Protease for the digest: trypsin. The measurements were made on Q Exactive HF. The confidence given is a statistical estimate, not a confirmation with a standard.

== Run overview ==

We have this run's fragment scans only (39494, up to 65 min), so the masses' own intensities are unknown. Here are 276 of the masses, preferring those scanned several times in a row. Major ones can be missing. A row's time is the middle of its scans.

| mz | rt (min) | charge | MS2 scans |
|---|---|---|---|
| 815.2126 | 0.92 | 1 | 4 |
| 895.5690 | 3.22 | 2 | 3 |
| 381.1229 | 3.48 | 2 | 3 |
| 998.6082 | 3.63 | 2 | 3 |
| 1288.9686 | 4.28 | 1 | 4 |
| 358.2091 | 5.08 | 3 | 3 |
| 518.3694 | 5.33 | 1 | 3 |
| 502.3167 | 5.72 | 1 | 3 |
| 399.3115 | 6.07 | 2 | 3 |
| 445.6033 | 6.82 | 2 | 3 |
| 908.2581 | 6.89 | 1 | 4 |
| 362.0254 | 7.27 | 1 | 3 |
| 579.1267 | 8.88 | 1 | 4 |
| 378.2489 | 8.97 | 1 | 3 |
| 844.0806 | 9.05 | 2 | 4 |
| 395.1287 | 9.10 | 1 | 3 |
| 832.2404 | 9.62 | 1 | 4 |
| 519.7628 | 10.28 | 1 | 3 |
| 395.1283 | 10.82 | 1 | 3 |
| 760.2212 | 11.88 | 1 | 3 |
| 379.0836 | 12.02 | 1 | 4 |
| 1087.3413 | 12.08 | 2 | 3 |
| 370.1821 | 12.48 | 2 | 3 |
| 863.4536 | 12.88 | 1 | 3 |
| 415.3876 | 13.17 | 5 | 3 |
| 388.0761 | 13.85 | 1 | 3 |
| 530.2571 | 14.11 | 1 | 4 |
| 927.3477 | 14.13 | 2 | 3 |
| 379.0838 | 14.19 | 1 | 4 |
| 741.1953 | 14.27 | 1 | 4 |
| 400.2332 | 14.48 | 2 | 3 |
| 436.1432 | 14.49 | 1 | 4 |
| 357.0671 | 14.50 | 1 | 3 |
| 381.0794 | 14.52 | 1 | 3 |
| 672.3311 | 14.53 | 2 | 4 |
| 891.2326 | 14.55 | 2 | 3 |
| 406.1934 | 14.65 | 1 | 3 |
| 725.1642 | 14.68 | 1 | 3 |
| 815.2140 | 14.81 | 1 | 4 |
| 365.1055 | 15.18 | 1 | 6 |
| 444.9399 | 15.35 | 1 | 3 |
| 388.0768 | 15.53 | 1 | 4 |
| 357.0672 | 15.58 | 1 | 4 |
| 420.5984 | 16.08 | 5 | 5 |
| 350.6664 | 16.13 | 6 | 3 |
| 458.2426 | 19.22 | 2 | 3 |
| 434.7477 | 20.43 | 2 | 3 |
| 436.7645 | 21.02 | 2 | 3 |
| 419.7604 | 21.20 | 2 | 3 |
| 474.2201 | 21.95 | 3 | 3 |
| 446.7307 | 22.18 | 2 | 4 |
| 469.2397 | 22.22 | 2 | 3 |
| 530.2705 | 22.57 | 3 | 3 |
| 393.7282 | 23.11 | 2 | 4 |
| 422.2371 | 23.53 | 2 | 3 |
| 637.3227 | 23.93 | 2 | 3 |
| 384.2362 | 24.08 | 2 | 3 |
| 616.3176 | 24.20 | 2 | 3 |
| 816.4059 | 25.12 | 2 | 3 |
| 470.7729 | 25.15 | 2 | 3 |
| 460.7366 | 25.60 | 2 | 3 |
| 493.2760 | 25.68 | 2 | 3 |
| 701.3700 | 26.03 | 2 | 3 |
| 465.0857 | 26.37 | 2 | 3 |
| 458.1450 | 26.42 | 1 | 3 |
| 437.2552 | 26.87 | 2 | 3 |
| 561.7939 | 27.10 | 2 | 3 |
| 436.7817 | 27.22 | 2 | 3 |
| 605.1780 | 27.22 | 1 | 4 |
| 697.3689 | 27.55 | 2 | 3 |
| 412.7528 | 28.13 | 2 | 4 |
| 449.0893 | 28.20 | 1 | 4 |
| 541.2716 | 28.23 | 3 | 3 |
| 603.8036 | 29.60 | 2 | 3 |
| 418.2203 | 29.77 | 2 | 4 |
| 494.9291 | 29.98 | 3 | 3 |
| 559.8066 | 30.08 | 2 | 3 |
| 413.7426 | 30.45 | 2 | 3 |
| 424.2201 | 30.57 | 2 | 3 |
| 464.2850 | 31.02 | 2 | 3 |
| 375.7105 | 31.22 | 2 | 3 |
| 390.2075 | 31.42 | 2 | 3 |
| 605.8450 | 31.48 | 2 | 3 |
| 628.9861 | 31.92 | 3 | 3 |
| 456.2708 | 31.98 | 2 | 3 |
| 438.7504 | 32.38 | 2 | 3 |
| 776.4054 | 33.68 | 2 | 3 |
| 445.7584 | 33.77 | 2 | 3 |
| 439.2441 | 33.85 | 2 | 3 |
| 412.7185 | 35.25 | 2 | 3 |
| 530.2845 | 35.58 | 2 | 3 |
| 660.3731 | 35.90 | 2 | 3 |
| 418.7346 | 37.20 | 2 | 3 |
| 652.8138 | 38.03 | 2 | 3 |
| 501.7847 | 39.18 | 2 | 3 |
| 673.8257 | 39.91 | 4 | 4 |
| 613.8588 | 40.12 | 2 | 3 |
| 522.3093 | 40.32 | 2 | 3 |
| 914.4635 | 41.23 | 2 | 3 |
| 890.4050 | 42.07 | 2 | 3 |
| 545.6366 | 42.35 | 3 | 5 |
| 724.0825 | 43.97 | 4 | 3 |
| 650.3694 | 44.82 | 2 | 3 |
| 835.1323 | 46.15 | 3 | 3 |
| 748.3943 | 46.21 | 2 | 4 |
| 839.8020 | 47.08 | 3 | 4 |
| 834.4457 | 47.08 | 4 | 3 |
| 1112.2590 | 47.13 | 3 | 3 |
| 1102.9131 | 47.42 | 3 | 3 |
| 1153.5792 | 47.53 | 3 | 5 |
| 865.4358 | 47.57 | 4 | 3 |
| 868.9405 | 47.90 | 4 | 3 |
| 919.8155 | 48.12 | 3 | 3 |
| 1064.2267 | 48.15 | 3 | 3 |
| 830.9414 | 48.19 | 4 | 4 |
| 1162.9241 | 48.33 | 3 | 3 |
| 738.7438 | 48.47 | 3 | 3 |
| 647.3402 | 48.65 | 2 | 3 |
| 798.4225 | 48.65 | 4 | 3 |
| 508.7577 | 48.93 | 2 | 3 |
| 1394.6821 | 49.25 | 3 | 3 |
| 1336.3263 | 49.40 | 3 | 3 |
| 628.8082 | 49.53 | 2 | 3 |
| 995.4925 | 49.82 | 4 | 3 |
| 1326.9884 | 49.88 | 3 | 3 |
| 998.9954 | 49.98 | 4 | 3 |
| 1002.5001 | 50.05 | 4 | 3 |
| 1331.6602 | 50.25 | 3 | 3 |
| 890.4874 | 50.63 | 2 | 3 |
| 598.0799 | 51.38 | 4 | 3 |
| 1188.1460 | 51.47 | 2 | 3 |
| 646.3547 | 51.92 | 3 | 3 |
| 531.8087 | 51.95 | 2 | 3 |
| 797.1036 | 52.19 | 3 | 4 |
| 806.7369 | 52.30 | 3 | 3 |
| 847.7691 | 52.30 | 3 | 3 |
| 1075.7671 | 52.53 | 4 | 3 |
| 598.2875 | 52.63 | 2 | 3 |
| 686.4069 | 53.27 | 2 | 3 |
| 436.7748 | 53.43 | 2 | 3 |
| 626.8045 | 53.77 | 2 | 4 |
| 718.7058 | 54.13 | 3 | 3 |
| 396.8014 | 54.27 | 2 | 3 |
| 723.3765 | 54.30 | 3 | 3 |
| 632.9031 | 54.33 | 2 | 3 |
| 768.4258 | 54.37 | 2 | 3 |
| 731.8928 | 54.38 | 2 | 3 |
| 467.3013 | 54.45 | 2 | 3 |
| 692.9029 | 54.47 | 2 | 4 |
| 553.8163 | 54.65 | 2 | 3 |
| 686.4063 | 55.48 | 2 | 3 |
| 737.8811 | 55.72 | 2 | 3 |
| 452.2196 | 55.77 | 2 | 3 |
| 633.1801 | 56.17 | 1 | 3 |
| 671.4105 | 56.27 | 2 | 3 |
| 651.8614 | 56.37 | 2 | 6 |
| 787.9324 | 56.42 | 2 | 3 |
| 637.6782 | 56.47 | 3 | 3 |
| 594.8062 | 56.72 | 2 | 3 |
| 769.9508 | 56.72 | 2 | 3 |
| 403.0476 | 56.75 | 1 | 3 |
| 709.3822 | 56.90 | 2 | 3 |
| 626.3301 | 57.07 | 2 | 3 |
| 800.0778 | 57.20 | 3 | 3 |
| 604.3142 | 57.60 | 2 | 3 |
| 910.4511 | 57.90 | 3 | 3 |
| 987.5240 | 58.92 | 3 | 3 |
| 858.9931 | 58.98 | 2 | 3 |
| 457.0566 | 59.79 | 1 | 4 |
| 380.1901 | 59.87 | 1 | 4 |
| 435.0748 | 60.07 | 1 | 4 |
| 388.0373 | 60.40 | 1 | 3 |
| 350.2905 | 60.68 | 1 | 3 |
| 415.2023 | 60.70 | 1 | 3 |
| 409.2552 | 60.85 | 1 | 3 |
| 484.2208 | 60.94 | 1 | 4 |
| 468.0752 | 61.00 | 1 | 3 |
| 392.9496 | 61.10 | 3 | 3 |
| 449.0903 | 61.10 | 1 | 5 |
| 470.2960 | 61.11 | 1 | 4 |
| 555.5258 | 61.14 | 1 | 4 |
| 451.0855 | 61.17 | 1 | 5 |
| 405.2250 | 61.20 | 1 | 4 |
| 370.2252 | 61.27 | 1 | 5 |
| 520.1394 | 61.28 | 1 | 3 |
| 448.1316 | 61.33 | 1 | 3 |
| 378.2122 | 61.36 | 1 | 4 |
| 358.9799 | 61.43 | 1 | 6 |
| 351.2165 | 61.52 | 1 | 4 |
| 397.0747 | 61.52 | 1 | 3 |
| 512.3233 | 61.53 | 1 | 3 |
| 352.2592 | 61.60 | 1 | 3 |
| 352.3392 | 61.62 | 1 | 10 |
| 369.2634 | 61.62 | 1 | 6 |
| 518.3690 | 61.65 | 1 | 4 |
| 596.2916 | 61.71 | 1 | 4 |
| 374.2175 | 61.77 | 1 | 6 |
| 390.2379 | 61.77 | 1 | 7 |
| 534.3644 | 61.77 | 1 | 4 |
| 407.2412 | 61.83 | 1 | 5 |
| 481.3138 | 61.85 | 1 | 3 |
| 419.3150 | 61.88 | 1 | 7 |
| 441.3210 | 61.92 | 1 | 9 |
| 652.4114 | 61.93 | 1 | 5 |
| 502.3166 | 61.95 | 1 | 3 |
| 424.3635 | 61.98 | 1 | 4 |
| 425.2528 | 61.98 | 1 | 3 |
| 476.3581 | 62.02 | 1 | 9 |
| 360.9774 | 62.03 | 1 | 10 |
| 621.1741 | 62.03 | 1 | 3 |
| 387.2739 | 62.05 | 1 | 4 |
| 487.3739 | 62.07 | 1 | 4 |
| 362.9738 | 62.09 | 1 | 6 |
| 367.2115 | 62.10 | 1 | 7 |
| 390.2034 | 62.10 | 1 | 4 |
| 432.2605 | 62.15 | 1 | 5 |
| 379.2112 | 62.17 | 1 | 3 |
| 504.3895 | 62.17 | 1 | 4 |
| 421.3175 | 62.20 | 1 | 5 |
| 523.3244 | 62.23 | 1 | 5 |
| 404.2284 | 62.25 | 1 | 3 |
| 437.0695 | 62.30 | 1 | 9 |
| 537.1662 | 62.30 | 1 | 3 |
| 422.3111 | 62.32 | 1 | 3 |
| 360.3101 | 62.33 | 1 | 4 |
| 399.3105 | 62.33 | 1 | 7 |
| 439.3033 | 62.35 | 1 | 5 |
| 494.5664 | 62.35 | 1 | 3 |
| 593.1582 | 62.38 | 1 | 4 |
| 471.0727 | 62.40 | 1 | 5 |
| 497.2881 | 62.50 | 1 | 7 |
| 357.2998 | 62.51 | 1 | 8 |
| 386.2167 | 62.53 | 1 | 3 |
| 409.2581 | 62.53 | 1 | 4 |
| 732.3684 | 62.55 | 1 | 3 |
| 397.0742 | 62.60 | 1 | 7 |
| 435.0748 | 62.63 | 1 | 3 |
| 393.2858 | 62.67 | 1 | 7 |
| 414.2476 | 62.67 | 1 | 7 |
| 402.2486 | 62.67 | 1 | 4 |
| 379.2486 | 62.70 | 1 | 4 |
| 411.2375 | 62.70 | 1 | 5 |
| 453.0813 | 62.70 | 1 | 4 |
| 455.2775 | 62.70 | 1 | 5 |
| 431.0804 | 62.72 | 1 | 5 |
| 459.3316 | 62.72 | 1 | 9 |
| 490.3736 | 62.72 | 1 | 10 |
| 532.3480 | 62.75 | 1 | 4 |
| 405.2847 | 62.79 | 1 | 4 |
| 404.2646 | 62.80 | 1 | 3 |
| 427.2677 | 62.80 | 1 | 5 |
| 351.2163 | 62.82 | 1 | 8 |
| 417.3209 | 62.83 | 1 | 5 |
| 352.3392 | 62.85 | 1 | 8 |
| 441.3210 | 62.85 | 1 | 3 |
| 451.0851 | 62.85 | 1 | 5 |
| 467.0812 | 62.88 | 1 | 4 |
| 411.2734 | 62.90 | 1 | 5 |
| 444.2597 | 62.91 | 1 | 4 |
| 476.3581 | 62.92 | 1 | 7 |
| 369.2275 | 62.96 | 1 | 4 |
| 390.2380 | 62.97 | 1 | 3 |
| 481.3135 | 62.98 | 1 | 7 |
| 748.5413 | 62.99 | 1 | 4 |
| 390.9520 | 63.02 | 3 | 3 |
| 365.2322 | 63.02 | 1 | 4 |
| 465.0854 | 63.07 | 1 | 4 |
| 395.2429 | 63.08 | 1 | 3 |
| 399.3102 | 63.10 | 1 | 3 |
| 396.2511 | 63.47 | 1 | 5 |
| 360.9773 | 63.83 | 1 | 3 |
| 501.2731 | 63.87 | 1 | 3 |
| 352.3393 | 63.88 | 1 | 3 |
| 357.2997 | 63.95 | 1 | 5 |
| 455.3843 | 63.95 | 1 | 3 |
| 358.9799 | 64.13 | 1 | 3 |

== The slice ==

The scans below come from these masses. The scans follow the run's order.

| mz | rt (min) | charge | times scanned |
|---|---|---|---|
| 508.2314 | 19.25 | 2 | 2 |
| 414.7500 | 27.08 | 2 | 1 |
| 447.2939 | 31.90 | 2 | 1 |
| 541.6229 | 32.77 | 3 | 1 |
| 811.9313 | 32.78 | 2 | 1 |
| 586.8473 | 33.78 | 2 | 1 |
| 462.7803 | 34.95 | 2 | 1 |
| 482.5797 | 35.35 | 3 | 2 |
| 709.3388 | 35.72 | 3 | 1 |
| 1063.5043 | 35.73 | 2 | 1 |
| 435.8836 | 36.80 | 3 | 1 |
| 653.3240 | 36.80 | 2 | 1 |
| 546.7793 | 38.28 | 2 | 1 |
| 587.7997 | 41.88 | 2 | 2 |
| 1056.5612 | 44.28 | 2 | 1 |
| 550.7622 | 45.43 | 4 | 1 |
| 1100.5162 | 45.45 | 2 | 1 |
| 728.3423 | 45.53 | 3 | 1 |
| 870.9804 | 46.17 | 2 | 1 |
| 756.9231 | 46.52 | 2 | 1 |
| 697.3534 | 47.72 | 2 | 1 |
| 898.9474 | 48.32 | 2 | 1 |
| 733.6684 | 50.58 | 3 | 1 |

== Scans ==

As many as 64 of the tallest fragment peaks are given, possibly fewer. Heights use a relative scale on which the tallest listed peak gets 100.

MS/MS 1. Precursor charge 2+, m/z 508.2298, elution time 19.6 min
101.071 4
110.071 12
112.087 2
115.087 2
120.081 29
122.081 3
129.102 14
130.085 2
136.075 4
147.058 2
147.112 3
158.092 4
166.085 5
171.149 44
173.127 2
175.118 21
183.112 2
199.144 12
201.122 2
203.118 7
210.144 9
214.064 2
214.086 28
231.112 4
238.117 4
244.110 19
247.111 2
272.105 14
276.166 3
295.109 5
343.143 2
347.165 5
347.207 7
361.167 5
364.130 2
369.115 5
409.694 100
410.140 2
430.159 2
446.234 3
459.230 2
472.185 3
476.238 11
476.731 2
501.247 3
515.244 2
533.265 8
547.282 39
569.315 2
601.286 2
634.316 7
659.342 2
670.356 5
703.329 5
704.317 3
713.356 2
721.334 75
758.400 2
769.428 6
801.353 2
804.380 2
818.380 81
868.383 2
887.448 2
Peak annotations: 112.09: imm(R-NH3), 120.08: imm(F), 158.09: y1-NH3, 175.12: y1, 231.11: b2-CH4SO, 295.11: b2, 347.17: y3, 364.13: b3-H2O, 446.23: y4, 533.27: y5, 634.32: y6, 703.33: y7-H2O, 704.32: y7-NH3, 721.33: y7, 804.38: y8-CH4SO, 868.38: y8
Putative peptide: FM[Oxidation]STSVGDR
Confidence: confident

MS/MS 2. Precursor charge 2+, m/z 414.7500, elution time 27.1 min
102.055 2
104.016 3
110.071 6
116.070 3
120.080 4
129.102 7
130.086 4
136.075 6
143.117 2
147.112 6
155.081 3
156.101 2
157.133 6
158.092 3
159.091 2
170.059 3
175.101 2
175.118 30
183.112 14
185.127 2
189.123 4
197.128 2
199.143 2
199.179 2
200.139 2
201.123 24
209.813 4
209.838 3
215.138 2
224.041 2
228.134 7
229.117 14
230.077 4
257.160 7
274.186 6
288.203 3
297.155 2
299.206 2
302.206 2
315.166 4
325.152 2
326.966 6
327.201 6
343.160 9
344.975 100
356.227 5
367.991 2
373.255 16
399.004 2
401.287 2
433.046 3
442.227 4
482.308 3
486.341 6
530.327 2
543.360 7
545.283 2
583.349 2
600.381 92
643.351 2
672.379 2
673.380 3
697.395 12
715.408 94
Peak annotations: 158.09: y1-NH3, 175.12: y1, 199.14: internal VV, 201.12: a2, 228.13: internal GGI, 229.12: b2, 230.08: internal DGG, 257.16: y2-NH3, 274.19: y2, 315.17: a4, 325.15: b4-H2O, 327.20: internal GGIV, 343.16: b4, 356.23: y3-NH3, 373.26: y3, 486.34: y4, 543.36: y5, 583.35: y6-NH3, 600.38: y6, 697.40: y7-H2O, 715.41: y7
Putative peptide: IDGGIVVR
Confidence: confident

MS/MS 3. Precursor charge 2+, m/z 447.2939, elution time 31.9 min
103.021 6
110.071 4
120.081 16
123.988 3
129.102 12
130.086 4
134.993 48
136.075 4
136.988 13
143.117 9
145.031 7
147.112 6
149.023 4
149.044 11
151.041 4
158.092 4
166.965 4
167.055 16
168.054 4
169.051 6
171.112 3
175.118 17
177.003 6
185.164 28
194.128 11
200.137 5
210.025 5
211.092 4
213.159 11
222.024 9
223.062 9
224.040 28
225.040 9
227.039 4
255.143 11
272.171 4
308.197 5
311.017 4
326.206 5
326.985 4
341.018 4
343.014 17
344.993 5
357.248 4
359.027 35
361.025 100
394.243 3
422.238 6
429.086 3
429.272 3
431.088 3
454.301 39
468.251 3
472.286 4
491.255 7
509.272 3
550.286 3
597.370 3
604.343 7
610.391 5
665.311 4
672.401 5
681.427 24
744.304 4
Peak annotations: 129.10: y1-H2O, 130.09: y1-NH3, 147.11: y1, 185.16: a2, 213.16: b2, 357.25: y3, 454.30: y4, 610.39: y6, 681.43: y7
Putative peptide: VLAGVPPIK
Confidence: confident

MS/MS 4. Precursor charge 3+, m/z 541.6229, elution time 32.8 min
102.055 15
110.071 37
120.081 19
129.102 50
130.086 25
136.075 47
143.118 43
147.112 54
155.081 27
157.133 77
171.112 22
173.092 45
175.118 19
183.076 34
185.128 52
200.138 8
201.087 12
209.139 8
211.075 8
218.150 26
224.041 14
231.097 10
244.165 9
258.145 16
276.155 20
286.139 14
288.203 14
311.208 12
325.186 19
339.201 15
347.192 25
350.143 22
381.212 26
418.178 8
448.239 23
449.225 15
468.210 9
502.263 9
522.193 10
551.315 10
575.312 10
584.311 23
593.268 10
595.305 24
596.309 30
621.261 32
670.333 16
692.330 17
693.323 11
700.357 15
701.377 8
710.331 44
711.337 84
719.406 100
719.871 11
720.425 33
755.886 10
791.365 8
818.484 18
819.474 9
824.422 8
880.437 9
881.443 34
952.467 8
Peak annotations: 110.07: imm(H), 129.10: y1-H2O, 130.09: y1-NH3, 136.08: imm(Y), 147.11: y1, 157.13: a2, 185.13: b2, 200.14: y2-H2O, 218.15: y2, 325.19: internal VPAG, 339.20: internal PAGI, 350.14: internal PDH, 381.21: y3, 502.26: internal PAGIY, 551.32: y5, 584.31: y11²⁺, 670.33: y13²⁺, 719.41: y7, 719.87: y14²⁺, 818.48: y8
Putative peptide: LAVGDPDHVPAGIYAK
Confidence: confident

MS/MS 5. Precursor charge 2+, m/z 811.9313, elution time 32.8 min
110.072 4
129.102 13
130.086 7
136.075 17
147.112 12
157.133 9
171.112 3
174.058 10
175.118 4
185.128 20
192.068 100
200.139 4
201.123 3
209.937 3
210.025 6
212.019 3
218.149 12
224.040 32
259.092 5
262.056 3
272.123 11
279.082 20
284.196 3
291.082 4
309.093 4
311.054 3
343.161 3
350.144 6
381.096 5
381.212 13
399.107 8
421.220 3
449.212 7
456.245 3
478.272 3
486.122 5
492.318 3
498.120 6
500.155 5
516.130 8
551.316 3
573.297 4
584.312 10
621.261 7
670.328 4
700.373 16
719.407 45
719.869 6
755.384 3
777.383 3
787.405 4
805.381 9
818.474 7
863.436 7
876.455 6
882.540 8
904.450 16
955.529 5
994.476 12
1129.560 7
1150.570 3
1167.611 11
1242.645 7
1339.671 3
Same neutral mass as scan 4, at another charge and at about the same time. The peaks in common include scan 4's y2, y3, y5, y7, y8, y11²⁺, y13²⁺ and y14²⁺.
Peak annotations: 110.07: imm(H), 129.10: y1-H2O, 130.09: y1-NH3, 136.08: imm(Y), 147.11: y1, 157.13: a2, 171.11: internal AV, 185.13: b2, 200.14: y2-H2O, 201.12: y2-NH3, 218.15: y2, 272.12: internal VGD, 284.20: b3, 343.16: internal AVGD, 350.14: internal PDH, 381.21: y3, 449.21: internal PDHV, 456.25: b5, 478.27: y9²⁺, 551.32: y5, 573.30: internal PAGIYA, 584.31: y11²⁺, 670.33: y13²⁺, 719.41: y7, 719.87: y14²⁺, 755.38: y15²⁺, 777.38: a8, 805.38: b8, 818.47: y8, 876.46: a9, 904.45: b9, 955.53: y9, 1129.56: b12, 1167.61: y11, 1242.65: b13, 1339.67: y13
Putative peptide: LAVGDPDHVPAGIYAK
Confidence: confident

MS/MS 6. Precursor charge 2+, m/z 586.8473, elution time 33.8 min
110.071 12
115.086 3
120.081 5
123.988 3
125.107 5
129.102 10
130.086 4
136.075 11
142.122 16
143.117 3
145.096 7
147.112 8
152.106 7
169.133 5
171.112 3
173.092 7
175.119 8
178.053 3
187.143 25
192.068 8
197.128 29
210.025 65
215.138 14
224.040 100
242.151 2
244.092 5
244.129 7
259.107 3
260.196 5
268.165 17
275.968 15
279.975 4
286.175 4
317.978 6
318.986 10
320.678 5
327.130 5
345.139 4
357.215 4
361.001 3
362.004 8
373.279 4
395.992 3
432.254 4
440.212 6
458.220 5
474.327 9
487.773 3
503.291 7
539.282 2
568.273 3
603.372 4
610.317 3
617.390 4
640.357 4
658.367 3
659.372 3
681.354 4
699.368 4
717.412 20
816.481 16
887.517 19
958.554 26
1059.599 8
Peak annotations: 129.10: y1-H2O, 130.09: y1-NH3, 147.11: y1, 187.14: a2, 197.13: b2-H2O, 215.14: b2, 242.15: internal AAV, 244.13: internal TAA, 260.20: y2, 268.17: b3-H2O, 286.18: b3, 327.13: internal NET-H2O, 345.14: internal NET, 357.22: b4, 373.28: y3, 458.22: internal NETL, 474.33: y4, 603.37: y5, 681.35: b7-H2O, 699.37: b7, 717.41: y6, 816.48: y7, 887.52: y8, 958.55: y9, 1059.60: y10
Putative peptide: LTAAVNETLIK
Confidence: confident

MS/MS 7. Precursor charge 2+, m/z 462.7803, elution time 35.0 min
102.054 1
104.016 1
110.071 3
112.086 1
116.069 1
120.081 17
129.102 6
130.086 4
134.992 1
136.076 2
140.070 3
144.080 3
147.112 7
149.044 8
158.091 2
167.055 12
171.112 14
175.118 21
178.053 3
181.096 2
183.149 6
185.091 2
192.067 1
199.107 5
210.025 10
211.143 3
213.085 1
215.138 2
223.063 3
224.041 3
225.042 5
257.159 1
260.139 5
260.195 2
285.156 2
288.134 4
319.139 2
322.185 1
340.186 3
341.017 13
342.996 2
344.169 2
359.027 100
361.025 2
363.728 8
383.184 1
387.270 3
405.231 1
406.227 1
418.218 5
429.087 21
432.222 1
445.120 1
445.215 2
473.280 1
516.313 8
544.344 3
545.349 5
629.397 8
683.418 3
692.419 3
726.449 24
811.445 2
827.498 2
Peak annotations: 102.05: imm(E), 112.09: imm(R-NH3), 158.09: y1-NH3, 171.11: a2, 175.12: y1, 181.10: b2-H2O, 199.11: b2, 257.16: y2-NH3, 340.19: internal PLE, 363.73: y6²⁺, 387.27: y3, 516.31: y4, 629.40: y5, 726.45: y6, 827.50: y7
Putative peptide: PTPLEIVR
Confidence: confident

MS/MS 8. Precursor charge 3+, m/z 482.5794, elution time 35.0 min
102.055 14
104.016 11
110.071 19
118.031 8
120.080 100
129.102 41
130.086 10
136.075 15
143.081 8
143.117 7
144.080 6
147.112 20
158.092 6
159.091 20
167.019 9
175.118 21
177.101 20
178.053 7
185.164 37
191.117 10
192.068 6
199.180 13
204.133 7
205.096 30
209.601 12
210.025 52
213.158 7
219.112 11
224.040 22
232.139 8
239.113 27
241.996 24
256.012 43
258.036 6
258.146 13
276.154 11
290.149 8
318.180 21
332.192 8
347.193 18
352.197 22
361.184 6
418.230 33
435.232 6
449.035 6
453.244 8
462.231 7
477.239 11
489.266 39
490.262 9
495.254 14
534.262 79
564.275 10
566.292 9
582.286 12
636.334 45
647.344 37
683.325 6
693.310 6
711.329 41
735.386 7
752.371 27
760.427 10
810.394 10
Peak annotations: 102.06: imm(E), 110.07: imm(H), 120.08: imm(F), 129.10: y1-H2O, 130.09: y1-NH3, 147.11: y1, 239.11: b2, 258.15: y2-H2O, 276.15: y2, 290.15: internal FAA, 347.19: y3, 352.20: b3, 361.18: internal FAAA, 418.23: y4, 435.23: b4-H2O, 453.24: b4, 489.27: y5, 564.28: b5-H2O, 582.29: b5, 636.33: y6, 711.33: b6, 810.39: b7
Putative peptide: THLTEEVFAAAEK
Confidence: confident
Likely interfering peptide: GFLIGGTSGR (2+), giving 175.12: y1, 205.10: b2, 232.14: y2, 318.18: b3, 477.24: y5, 534.26: y6, 647.34: y7, 760.43: y8

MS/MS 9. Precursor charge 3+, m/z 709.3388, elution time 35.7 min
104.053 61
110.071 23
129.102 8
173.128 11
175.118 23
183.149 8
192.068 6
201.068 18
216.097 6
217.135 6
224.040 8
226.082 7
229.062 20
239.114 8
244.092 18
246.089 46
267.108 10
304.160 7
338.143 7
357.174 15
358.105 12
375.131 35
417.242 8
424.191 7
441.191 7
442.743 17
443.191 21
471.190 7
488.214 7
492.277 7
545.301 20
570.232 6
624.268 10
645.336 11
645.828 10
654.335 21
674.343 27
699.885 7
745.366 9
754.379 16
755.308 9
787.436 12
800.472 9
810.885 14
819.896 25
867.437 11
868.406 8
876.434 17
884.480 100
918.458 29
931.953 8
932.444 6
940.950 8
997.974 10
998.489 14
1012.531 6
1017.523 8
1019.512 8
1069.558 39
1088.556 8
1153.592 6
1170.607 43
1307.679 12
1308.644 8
Peak annotations: 104.05: imm(M), 110.07: imm(H), 175.12: y1, 216.10: internal NE-CO, 226.08: internal NE-H2O, 229.06: b2-NH3, 239.11: internal HT, 244.09: internal NE, 246.09: b2, 267.11: internal EH, 304.16: y2, 338.14: internal AEH, 357.17: internal NEL, 358.11: b3-NH3, 375.13: b3, 417.24: y3, 424.19: internal HTGQ, 442.74: y7²⁺, 471.19: b4-NH3, 488.21: b4, 545.30: y4, 645.34: y11-H2O²⁺, 645.83: y11-NH3²⁺, 654.34: y11²⁺, 674.34: y5, 745.37: y13-H2O²⁺, 754.38: y13²⁺, 810.89: y14-H2O²⁺, 819.90: y14²⁺, 867.44: y15-H2O²⁺, 876.43: y15²⁺, 884.48: y7, 931.95: y16-H2O²⁺, 932.44: y16-NH3²⁺, 940.95: y16²⁺, 997.97: y17²⁺, 1012.53: y8, 1069.56: y9, 1170.61: y10
Putative peptide: MNELMAEHTGQPLEQIER
Confidence: confident

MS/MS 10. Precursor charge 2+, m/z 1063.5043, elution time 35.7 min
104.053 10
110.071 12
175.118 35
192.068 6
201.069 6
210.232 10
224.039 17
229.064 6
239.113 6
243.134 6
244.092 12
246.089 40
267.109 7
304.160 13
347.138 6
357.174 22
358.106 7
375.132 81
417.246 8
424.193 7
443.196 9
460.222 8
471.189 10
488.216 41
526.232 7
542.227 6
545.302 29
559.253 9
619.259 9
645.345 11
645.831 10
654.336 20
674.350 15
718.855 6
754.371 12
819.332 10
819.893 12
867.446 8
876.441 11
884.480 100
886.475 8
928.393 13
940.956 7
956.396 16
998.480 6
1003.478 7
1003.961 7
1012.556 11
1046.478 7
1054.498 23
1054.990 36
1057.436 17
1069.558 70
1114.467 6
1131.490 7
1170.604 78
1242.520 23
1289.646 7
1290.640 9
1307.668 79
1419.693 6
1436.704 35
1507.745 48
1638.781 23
The same neutral mass as scan 9, in a different charge state and at about the same time. Recurring here: that scan's y7, y9, y10, y11²⁺, y13²⁺, y14²⁺, y15²⁺ and y16²⁺.
Peak annotations: 104.05: imm(M), 110.07: imm(H), 175.12: y1, 229.06: b2-NH3, 239.11: internal HT, 243.13: internal EL, 244.09: internal NE, 246.09: b2, 267.11: internal EH, 304.16: y2, 347.14: a3, 357.17: internal NEL, 358.11: b3-NH3, 375.13: b3, 417.25: y3, 424.19: internal HTGQ, 460.22: a4, 471.19: b4-NH3, 488.22: b4, 545.30: y4, 619.26: b5, 645.83: y11-NH3²⁺, 654.34: y11²⁺, 674.35: y5, 718.86: y12²⁺, 754.37: y13²⁺, 819.33: b7, 819.89: y14²⁺, 867.45: y7-NH3, 876.44: y15²⁺, 884.48: y7, 928.39: a8, 940.96: y16²⁺, 956.40: b8, 1054.50: p-H2O²⁺, 1054.99: p-NH3²⁺, 1057.44: b9, 1069.56: y9, 1114.47: b10, 1170.60: y10, 1242.52: b11, 1289.65: y11-H2O, 1290.64: y11-NH3, 1307.67: y11, 1419.69: y12-NH3, 1436.70: y12, 1507.75: y13, 1638.78: y14
Putative peptide: MNELMAEHTGQPLEQIER
Confidence: confident

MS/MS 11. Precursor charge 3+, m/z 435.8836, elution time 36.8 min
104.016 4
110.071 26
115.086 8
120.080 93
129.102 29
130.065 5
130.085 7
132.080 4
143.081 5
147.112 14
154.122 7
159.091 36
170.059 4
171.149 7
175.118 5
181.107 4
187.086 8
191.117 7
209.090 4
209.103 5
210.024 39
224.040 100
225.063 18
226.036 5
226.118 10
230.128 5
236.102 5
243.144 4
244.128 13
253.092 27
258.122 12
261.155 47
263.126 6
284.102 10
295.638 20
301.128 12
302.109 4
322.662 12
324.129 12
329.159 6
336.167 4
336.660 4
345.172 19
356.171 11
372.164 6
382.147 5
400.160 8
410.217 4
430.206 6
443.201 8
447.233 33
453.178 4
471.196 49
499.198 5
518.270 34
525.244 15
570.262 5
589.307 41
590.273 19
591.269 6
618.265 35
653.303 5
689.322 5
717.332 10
Peak annotations: 110.07: imm(H), 115.09: internal AA-CO, 120.08: imm(F), 129.10: y1-H2O, 130.09: y1-NH3, 143.08: internal AA, 147.11: y1, 159.09: imm(W), 181.11: internal AH-CO, 191.12: a2, 209.10: internal AH, 230.13: internal AW-CO, 236.10: b4²⁺, 243.14: y2-H2O, 244.13: y2-NH3, 253.09: internal HD, 258.12: internal AW, 261.16: y2, 301.13: internal WN, 324.13: internal AHD, 329.16: internal AAW, 356.17: b3, 372.16: internal AWN, 400.16: internal HDF, 430.21: b8²⁺, 443.20: a4, 447.23: y3, 471.20: b4, 518.27: y4, 589.31: y5, 590.27: a5, 618.27: b5, 717.33: b6
Putative peptide: FAHDFVAAWNK
Confidence: confident

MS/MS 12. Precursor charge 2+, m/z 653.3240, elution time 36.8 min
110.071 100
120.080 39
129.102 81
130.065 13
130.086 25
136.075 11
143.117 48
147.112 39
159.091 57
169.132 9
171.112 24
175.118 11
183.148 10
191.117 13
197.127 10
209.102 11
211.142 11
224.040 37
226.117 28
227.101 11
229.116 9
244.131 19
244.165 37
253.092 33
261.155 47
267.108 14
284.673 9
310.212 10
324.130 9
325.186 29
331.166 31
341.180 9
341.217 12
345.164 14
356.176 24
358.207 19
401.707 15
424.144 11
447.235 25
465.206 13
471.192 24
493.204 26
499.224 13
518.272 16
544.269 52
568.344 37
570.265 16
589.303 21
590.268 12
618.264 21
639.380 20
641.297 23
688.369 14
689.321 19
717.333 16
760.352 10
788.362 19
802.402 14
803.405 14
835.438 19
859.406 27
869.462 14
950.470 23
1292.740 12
The same neutral mass as scan 11, in a different charge state and at about the same time. Shared peaks include scan 11's b4, b5, b6, y1, y2, y3, y4 and y5.
Peak annotations: 110.07: imm(H), 120.08: imm(F), 129.10: y1-H2O, 130.09: y1-NH3, 143.12: internal VA-CO, 147.11: y1, 159.09: imm(W), 171.11: internal VA, 191.12: a2, 209.10: internal AH, 244.13: y2-NH3, 253.09: internal HD, 261.16: y2, 324.13: internal AHD, 356.18: b3, 447.24: y3, 471.19: b4, 499.22: internal HDFV, 518.27: y4, 544.27: y9²⁺, 589.30: y5, 590.27: a5, 618.26: b5, 688.37: y6, 717.33: b6, 788.36: b7, 835.44: y7, 859.41: b8, 950.47: y8
Putative peptide: FAHDFVAAWNK
Confidence: confident

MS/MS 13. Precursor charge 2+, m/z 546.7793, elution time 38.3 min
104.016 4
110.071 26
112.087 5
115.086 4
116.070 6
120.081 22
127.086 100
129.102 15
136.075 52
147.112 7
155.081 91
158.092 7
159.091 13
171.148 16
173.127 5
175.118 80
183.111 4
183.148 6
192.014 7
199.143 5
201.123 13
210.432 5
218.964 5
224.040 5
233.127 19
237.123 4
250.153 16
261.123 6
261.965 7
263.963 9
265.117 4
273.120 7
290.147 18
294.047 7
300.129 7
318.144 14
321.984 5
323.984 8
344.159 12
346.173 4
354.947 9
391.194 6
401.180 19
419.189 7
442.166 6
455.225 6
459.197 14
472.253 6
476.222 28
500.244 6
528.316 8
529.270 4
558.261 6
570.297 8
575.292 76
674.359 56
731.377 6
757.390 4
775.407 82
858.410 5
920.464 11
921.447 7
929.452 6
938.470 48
Peak annotations: 112.09: imm(R-NH3), 127.09: a2, 136.08: imm(Y), 155.08: b2, 158.09: y1-NH3, 159.09: imm(W), 171.15: internal VV-CO, 173.13: internal TV-CO, 175.12: y1, 183.11: internal TV-H2O, 199.14: internal VV, 201.12: internal TV, 233.13: internal PY-CO, 237.12: internal YT-CO, 261.12: internal PY, 265.12: internal YT, 273.12: y2-NH3, 290.15: y2, 300.13: b3-H2O, 318.14: b3, 391.19: a4, 401.18: b4-H2O, 419.19: b4, 459.20: y3-NH3, 476.22: y3, 500.24: b5-H2O, 558.26: y4-NH3, 575.29: y4, 674.36: y5, 757.39: y6-H2O, 775.41: y6, 920.46: y7-H2O, 921.45: y7-NH3, 938.47: y7
Putative peptide: GPYTVVWDR
Confidence: confident

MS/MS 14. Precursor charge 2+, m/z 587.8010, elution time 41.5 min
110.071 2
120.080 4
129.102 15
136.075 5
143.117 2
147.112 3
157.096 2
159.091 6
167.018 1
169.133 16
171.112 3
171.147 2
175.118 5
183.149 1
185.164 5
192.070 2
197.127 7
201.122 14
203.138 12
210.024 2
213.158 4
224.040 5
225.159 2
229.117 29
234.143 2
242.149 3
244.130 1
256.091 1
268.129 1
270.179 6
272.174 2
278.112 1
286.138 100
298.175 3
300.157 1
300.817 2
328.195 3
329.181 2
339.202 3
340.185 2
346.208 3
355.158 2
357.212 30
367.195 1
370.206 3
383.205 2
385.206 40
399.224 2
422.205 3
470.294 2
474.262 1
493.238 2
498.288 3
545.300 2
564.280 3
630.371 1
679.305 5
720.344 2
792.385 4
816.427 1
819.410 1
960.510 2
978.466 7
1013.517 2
Peak annotations: 129.10: y1-H2O, 147.11: y1, 159.09: imm(W), 169.13: a2, 197.13: b2, 234.14: y2, 383.21: b3, 422.21: y4, 493.24: y5, 564.28: y6, 679.31: y7, 792.39: y8, 978.47: y9
Putative peptide: PVWLDAAGMSK
Confidence: probable

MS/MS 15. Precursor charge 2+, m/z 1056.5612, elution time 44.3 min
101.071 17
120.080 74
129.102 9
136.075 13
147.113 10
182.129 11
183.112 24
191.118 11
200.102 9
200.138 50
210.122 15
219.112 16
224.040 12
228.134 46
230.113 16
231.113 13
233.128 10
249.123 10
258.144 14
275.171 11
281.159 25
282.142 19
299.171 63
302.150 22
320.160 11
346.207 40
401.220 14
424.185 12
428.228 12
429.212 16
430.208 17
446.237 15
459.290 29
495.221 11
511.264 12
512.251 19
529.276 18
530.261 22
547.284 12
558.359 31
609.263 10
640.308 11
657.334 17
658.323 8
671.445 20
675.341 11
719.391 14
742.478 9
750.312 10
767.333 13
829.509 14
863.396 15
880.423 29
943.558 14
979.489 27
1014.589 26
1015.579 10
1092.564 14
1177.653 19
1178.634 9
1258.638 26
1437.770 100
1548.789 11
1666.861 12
Peak annotations: 101.07: a1, 120.08: imm(F), 129.10: y1-H2O, 136.08: imm(Y), 147.11: y1, 191.12: internal AF-CO, 200.10: internal AQ, 200.14: a2, 210.12: b2-H2O, 219.11: internal AF, 228.13: b2, 230.11: internal TQ, 231.11: internal FT-H2O, 249.12: internal FT, 258.14: y2-NH3, 275.17: y2, 281.16: b3-H2O, 282.14: b3-NH3, 299.17: b3, 302.15: internal AFT-H2O, 320.16: internal AFT, 346.21: y3, 424.19: internal PYY, 428.23: b4-H2O, 429.21: b4-NH3, 446.24: b4, 459.29: y4, 495.22: internal PYYA, 529.28: b5-H2O, 530.26: b5-NH3, 547.28: b5, 558.36: y5, 609.26: internal PYYAN, 657.33: b6-H2O, 658.32: b6-NH3, 671.45: y6, 675.34: b6, 719.39: y13²⁺, 742.48: y7, 829.51: y8, 943.56: y9, 1014.59: y10, 1177.65: y11, 1437.77: y13, 1548.79: y14-NH3, 1666.86: y15
Putative peptide: QVAFTQPYYANSAIVIAQK
Confidence: confident

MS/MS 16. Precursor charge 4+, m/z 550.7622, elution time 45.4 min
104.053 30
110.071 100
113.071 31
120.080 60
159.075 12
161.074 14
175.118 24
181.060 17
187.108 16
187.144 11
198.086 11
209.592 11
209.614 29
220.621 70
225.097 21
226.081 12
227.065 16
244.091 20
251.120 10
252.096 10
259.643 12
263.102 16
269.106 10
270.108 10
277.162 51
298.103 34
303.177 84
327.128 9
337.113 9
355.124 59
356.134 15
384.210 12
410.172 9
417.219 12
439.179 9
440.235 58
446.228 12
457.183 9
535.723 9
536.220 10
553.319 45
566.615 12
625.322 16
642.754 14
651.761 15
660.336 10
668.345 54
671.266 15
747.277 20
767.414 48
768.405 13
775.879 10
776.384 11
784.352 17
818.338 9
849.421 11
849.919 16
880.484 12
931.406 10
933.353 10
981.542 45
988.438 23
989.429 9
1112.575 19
Peak annotations: 104.05: imm(M), 110.07: imm(H), 120.08: imm(F), 175.12: y1, 187.11: internal VS, 220.62: y4²⁺, 225.10: internal SH, 226.08: b2-H2O, 227.07: b2-NH3, 244.09: b2, 263.10: internal FD, 269.11: internal HM, 277.16: y5²⁺, 298.10: b3-NH3, 303.18: y3, 355.12: b4-NH3, 384.21: y7²⁺, 417.22: y11³⁺, 440.24: y4, 446.23: y12³⁺, 457.18: internal SHMT, 535.72: b10-H2O²⁺, 536.22: b10-H2O²⁺+i, 553.32: y5, 566.62: y15³⁺, 625.32: y11²⁺, 651.76: b12-H2O²⁺, 668.35: y6, 747.28: b7-H2O, 767.41: y7, 775.88: y14²⁺, 776.38: y14²⁺+i, 849.42: y15²⁺, 849.92: y15²⁺+i, 981.54: y9, 1112.58: y10
Putative peptide: QDAGMFDVSHMTIVDLHGAR
Confidence: confident

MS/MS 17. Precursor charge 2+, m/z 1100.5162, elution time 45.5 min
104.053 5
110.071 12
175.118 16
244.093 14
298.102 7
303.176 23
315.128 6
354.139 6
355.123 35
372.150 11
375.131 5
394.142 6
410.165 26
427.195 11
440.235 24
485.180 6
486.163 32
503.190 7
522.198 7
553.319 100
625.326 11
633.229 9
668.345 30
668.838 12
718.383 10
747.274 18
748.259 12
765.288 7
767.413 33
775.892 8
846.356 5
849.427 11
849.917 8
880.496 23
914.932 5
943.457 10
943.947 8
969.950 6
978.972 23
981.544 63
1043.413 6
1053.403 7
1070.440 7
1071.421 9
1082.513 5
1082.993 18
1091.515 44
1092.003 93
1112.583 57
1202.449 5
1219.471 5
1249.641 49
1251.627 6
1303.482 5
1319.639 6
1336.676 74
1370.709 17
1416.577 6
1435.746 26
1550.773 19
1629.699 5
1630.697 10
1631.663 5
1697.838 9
The same neutral mass as scan 16, at another charge and at about the same time. The peaks in common include scan 16's y5, y6, y7, y9, y10, y11²⁺, y14²⁺ and y15²⁺.
Peak annotations: 104.05: imm(M), 110.07: imm(H), 175.12: y1, 244.09: b2, 298.10: b3-NH3, 303.18: y3, 315.13: b3, 354.14: b4-H2O, 355.12: b4-NH3, 372.15: b4, 375.13: internal DAGM, 394.14: internal MFD, 440.24: y4, 485.18: b5-H2O, 486.16: b5-NH3, 503.19: b5, 553.32: y5, 625.33: y11²⁺, 633.23: b6-NH3, 668.35: y6, 668.84: y12²⁺, 747.27: b7-H2O, 748.26: b7-NH3, 765.29: b7, 767.41: y7, 775.89: y14²⁺, 849.43: y15²⁺, 880.50: y8, 943.46: y17²⁺, 978.97: y18²⁺, 981.54: y9, 1070.44: b10-H2O, 1071.42: b10-NH3, 1091.52: p-H2O²⁺, 1092.00: p-NH3²⁺, 1112.58: y10, 1202.45: b11-NH3, 1249.64: y11, 1319.64: y12-NH3, 1336.68: y12, 1416.58: b13-NH3, 1435.75: y13, 1550.77: y14, 1629.70: b15-H2O, 1697.84: y15
Putative peptide: QDAGMFDVSHMTIVDLHGAR
Confidence: confident

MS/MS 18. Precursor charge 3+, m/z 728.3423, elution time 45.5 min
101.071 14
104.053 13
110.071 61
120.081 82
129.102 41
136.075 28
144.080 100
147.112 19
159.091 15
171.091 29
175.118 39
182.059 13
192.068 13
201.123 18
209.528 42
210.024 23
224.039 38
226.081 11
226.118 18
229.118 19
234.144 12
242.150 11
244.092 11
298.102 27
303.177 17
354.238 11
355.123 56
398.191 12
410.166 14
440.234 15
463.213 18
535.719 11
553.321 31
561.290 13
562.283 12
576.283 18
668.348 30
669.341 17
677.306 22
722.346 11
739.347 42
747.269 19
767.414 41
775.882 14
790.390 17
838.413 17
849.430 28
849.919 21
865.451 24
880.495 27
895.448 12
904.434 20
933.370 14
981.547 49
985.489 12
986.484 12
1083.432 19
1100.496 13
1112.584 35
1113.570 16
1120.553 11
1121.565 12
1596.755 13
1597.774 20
Compared with scan 17, this peptide measures about 17.01 Da lighter. The peaks in common include that scan's y5, y6, y7, y8, y9, y10, y14²⁺ and y15²⁺.
Peak annotations: 101.07: imm(Q), 104.05: imm(M), 110.07: imm(H), 120.08: imm(F), 175.12: y1, 244.09: internal DAG, 298.10: b3, 303.18: y3, 355.12: b4, 440.23: y4, 553.32: y5, 668.35: y6, 767.41: y7, 775.88: y14²⁺, 849.43: y15²⁺, 880.50: y8, 981.55: y9, 1112.58: y10
Putative peptide: [Gln->pyro-Glu]-QDAGMFDVSHMTIVDLHGAR
Confidence: probable

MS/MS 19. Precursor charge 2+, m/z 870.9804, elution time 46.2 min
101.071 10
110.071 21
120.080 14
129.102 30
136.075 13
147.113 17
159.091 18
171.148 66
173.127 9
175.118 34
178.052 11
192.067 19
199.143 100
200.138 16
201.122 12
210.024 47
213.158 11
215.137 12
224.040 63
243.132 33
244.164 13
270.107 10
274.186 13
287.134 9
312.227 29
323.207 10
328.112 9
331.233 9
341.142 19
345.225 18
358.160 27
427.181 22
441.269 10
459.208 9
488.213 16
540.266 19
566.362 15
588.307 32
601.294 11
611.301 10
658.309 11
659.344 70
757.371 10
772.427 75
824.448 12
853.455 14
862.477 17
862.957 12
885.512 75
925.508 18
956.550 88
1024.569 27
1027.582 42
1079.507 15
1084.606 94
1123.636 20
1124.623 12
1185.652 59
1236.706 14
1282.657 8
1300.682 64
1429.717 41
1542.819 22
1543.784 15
Peak annotations: 171.15: a2, 175.12: y1, 199.14: b2, 213.16: internal VL, 215.14: internal LE-CO, 243.13: internal LE, 274.19: y2, 312.23: b3, 345.23: y3, 358.16: internal LED, 441.27: b4, 459.21: internal LEDT, 588.31: y5, 659.34: y6, 772.43: y7, 885.51: y8, 956.55: y9, 1027.58: y10, 1084.61: y11, 1185.65: y12, 1300.68: y13, 1429.72: y14
Putative peptide: VVLEDTGAALLANEAVR
Confidence: confident

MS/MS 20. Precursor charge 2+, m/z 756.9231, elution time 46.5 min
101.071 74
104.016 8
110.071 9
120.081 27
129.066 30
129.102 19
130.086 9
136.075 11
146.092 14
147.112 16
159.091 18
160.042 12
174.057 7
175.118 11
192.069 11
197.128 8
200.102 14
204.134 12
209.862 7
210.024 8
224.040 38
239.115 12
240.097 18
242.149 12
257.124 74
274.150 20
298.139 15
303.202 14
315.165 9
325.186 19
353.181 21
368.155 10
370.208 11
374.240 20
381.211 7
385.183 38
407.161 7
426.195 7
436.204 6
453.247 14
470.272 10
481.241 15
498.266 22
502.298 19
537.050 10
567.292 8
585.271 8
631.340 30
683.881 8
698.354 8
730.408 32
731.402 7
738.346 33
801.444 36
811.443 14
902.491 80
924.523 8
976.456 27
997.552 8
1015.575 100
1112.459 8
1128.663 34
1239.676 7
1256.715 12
Peak annotations: 101.07: a2, 129.07: b2, 129.10: y1-H2O, 130.09: y1-NH3, 147.11: y1, 200.10: internal AQ, 239.12: b3-H2O, 240.10: b3-NH3, 242.15: internal QI, 257.12: b3, 303.20: y3, 368.16: b4-NH3, 370.21: internal QQI, 374.24: y4, 385.18: b4, 470.27: a5, 481.24: b5-NH3, 498.27: b5, 502.30: y5, 631.34: y6, 683.88: y13-H2O²⁺, 730.41: y7, 801.44: y8, 902.49: y9, 1015.58: y10, 1128.66: y11, 1256.72: y12
Putative peptide: GAQQILTAVEQAGVK
Confidence: confident

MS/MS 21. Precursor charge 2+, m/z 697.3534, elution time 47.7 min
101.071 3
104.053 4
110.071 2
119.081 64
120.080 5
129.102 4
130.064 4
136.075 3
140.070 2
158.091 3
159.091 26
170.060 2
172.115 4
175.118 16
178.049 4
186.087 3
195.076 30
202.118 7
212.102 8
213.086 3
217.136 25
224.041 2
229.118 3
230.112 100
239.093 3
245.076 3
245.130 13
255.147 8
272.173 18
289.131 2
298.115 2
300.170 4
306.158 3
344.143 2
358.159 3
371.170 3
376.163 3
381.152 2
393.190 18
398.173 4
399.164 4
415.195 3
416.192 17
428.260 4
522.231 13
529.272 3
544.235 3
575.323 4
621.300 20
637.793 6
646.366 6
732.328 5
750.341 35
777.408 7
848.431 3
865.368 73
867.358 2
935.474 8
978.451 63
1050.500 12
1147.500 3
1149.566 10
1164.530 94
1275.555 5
Peak annotations: 104.05: imm(M), 120.08: imm(F), 158.09: y1-NH3, 175.12: y1, 217.14: a2, 245.13: b2, 255.15: y2-NH3, 272.17: y2, 428.26: y4, 575.32: y5, 646.37: y6, 777.41: y7, 935.47: y9, 1050.50: y10, 1149.57: y11
Putative peptide: MLVDSAMAFGVPR
Confidence: confident
Likely interfering peptide: TQWLDEVESMR (2+), giving 230.11: b2, 306.16: y2, 393.19: y3, 416.19: b3, 522.23: y4, 529.27: b4, 621.30: y5, 750.34: y6, 865.37: y7, 978.45: y8, 1164.53: y9

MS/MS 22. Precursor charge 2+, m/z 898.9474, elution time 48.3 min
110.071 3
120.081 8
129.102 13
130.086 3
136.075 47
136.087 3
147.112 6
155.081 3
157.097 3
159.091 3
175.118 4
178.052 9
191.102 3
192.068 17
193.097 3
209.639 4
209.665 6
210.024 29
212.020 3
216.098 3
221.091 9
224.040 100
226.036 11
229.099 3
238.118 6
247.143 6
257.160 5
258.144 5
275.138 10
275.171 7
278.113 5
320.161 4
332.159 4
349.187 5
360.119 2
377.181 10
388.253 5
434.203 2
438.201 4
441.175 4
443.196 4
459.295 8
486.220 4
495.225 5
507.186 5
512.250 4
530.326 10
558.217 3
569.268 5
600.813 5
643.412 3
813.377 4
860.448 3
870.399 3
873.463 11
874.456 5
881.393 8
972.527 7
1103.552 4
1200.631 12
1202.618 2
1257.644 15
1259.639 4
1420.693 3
Peak annotations: 129.10: a2, 130.09: y1-NH3, 136.08: imm(Y), 147.11: y1, 157.10: b2, 257.16: y2-H2O, 258.14: y2-NH3, 275.17: y2, 278.11: internal GYG, 320.16: b3, 349.19: a4, 377.18: b4, 388.25: y3, 441.18: internal YGYG, 443.20: internal PMVD, 459.30: y4, 530.33: y5, 558.22: internal PMVDD, 600.81: y11²⁺, 643.41: y6, 873.46: y8, 972.53: y9, 1200.63: y11, 1257.64: y12, 1420.69: y13
Putative peptide: GVYGYGPMVDDIAAIQK
Confidence: confident

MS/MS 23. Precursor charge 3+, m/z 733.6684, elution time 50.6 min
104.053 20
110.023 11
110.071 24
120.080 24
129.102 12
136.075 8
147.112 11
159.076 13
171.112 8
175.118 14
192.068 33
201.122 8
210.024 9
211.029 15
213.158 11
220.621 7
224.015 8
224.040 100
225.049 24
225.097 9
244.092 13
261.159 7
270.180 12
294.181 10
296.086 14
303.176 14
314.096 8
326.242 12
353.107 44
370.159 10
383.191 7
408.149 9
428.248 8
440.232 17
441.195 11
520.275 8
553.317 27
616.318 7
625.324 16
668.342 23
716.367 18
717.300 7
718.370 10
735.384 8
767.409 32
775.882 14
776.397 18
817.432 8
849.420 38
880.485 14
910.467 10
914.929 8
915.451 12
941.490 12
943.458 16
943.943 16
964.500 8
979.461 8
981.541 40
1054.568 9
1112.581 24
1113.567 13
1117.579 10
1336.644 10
Against scan 18, this peptide measures about 15.98 Da heavier. The peaks in common include that scan's y5, y6, y7, y8, y9, y10, y14²⁺ and y15²⁺.
Peak annotations: 104.05: imm(M), 110.07: imm(H), 120.08: imm(F), 175.12: y1, 220.62: y4²⁺, 244.09: internal DAG, 303.18: y3, 440.23: y4, 553.32: y5, 616.32: y11-H2O²⁺, 625.32: y11²⁺, 668.34: y6, 718.37: y13²⁺, 767.41: y7, 775.88: y14²⁺, 849.42: y15²⁺, 880.49: y8, 964.50: y9-NH3, 981.54: y9, 1112.58: y10
Putative peptide: [Gln->pyro-Glu]-QDAGM[Oxidation]FDVSHMTIVDLHGAR
Confidence: confident

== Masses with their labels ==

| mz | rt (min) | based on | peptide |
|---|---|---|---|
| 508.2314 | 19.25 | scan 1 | FM[Oxidation]STSVGDR |
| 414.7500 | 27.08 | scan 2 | IDGGIVVR |
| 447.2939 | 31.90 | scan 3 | VLAGVPPIK |
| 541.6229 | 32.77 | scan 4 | LAVGDPDHVPAGIYAK |
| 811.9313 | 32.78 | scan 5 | LAVGDPDHVPAGIYAK |
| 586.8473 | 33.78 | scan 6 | LTAAVNETLIK |
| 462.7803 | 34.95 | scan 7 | PTPLEIVR |
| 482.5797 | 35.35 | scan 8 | THLTEEVFAAAEK |
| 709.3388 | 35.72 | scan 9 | MNELMAEHTGQPLEQIER |
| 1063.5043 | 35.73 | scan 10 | MNELMAEHTGQPLEQIER |
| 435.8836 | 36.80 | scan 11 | FAHDFVAAWNK |
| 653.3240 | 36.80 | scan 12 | FAHDFVAAWNK |
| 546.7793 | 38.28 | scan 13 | GPYTVVWDR |
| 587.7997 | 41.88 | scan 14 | PVWLDAAGMSK |
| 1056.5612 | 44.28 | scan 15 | QVAFTQPYYANSAIVIAQK |
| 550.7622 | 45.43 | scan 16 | QDAGMFDVSHMTIVDLHGAR |
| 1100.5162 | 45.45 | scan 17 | QDAGMFDVSHMTIVDLHGAR |
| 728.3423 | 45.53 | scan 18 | [Gln->pyro-Glu]-QDAGMFDVSHMTIVDLHGAR |
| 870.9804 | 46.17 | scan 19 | VVLEDTGAALLANEAVR |
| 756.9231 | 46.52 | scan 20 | GAQQILTAVEQAGVK |
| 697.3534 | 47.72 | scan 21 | MLVDSAMAFGVPR |
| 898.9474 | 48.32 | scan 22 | GVYGYGPMVDDIAAIQK |
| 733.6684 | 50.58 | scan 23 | [Gln->pyro-Glu]-QDAGM[Oxidation]FDVSHMTIVDLHGAR |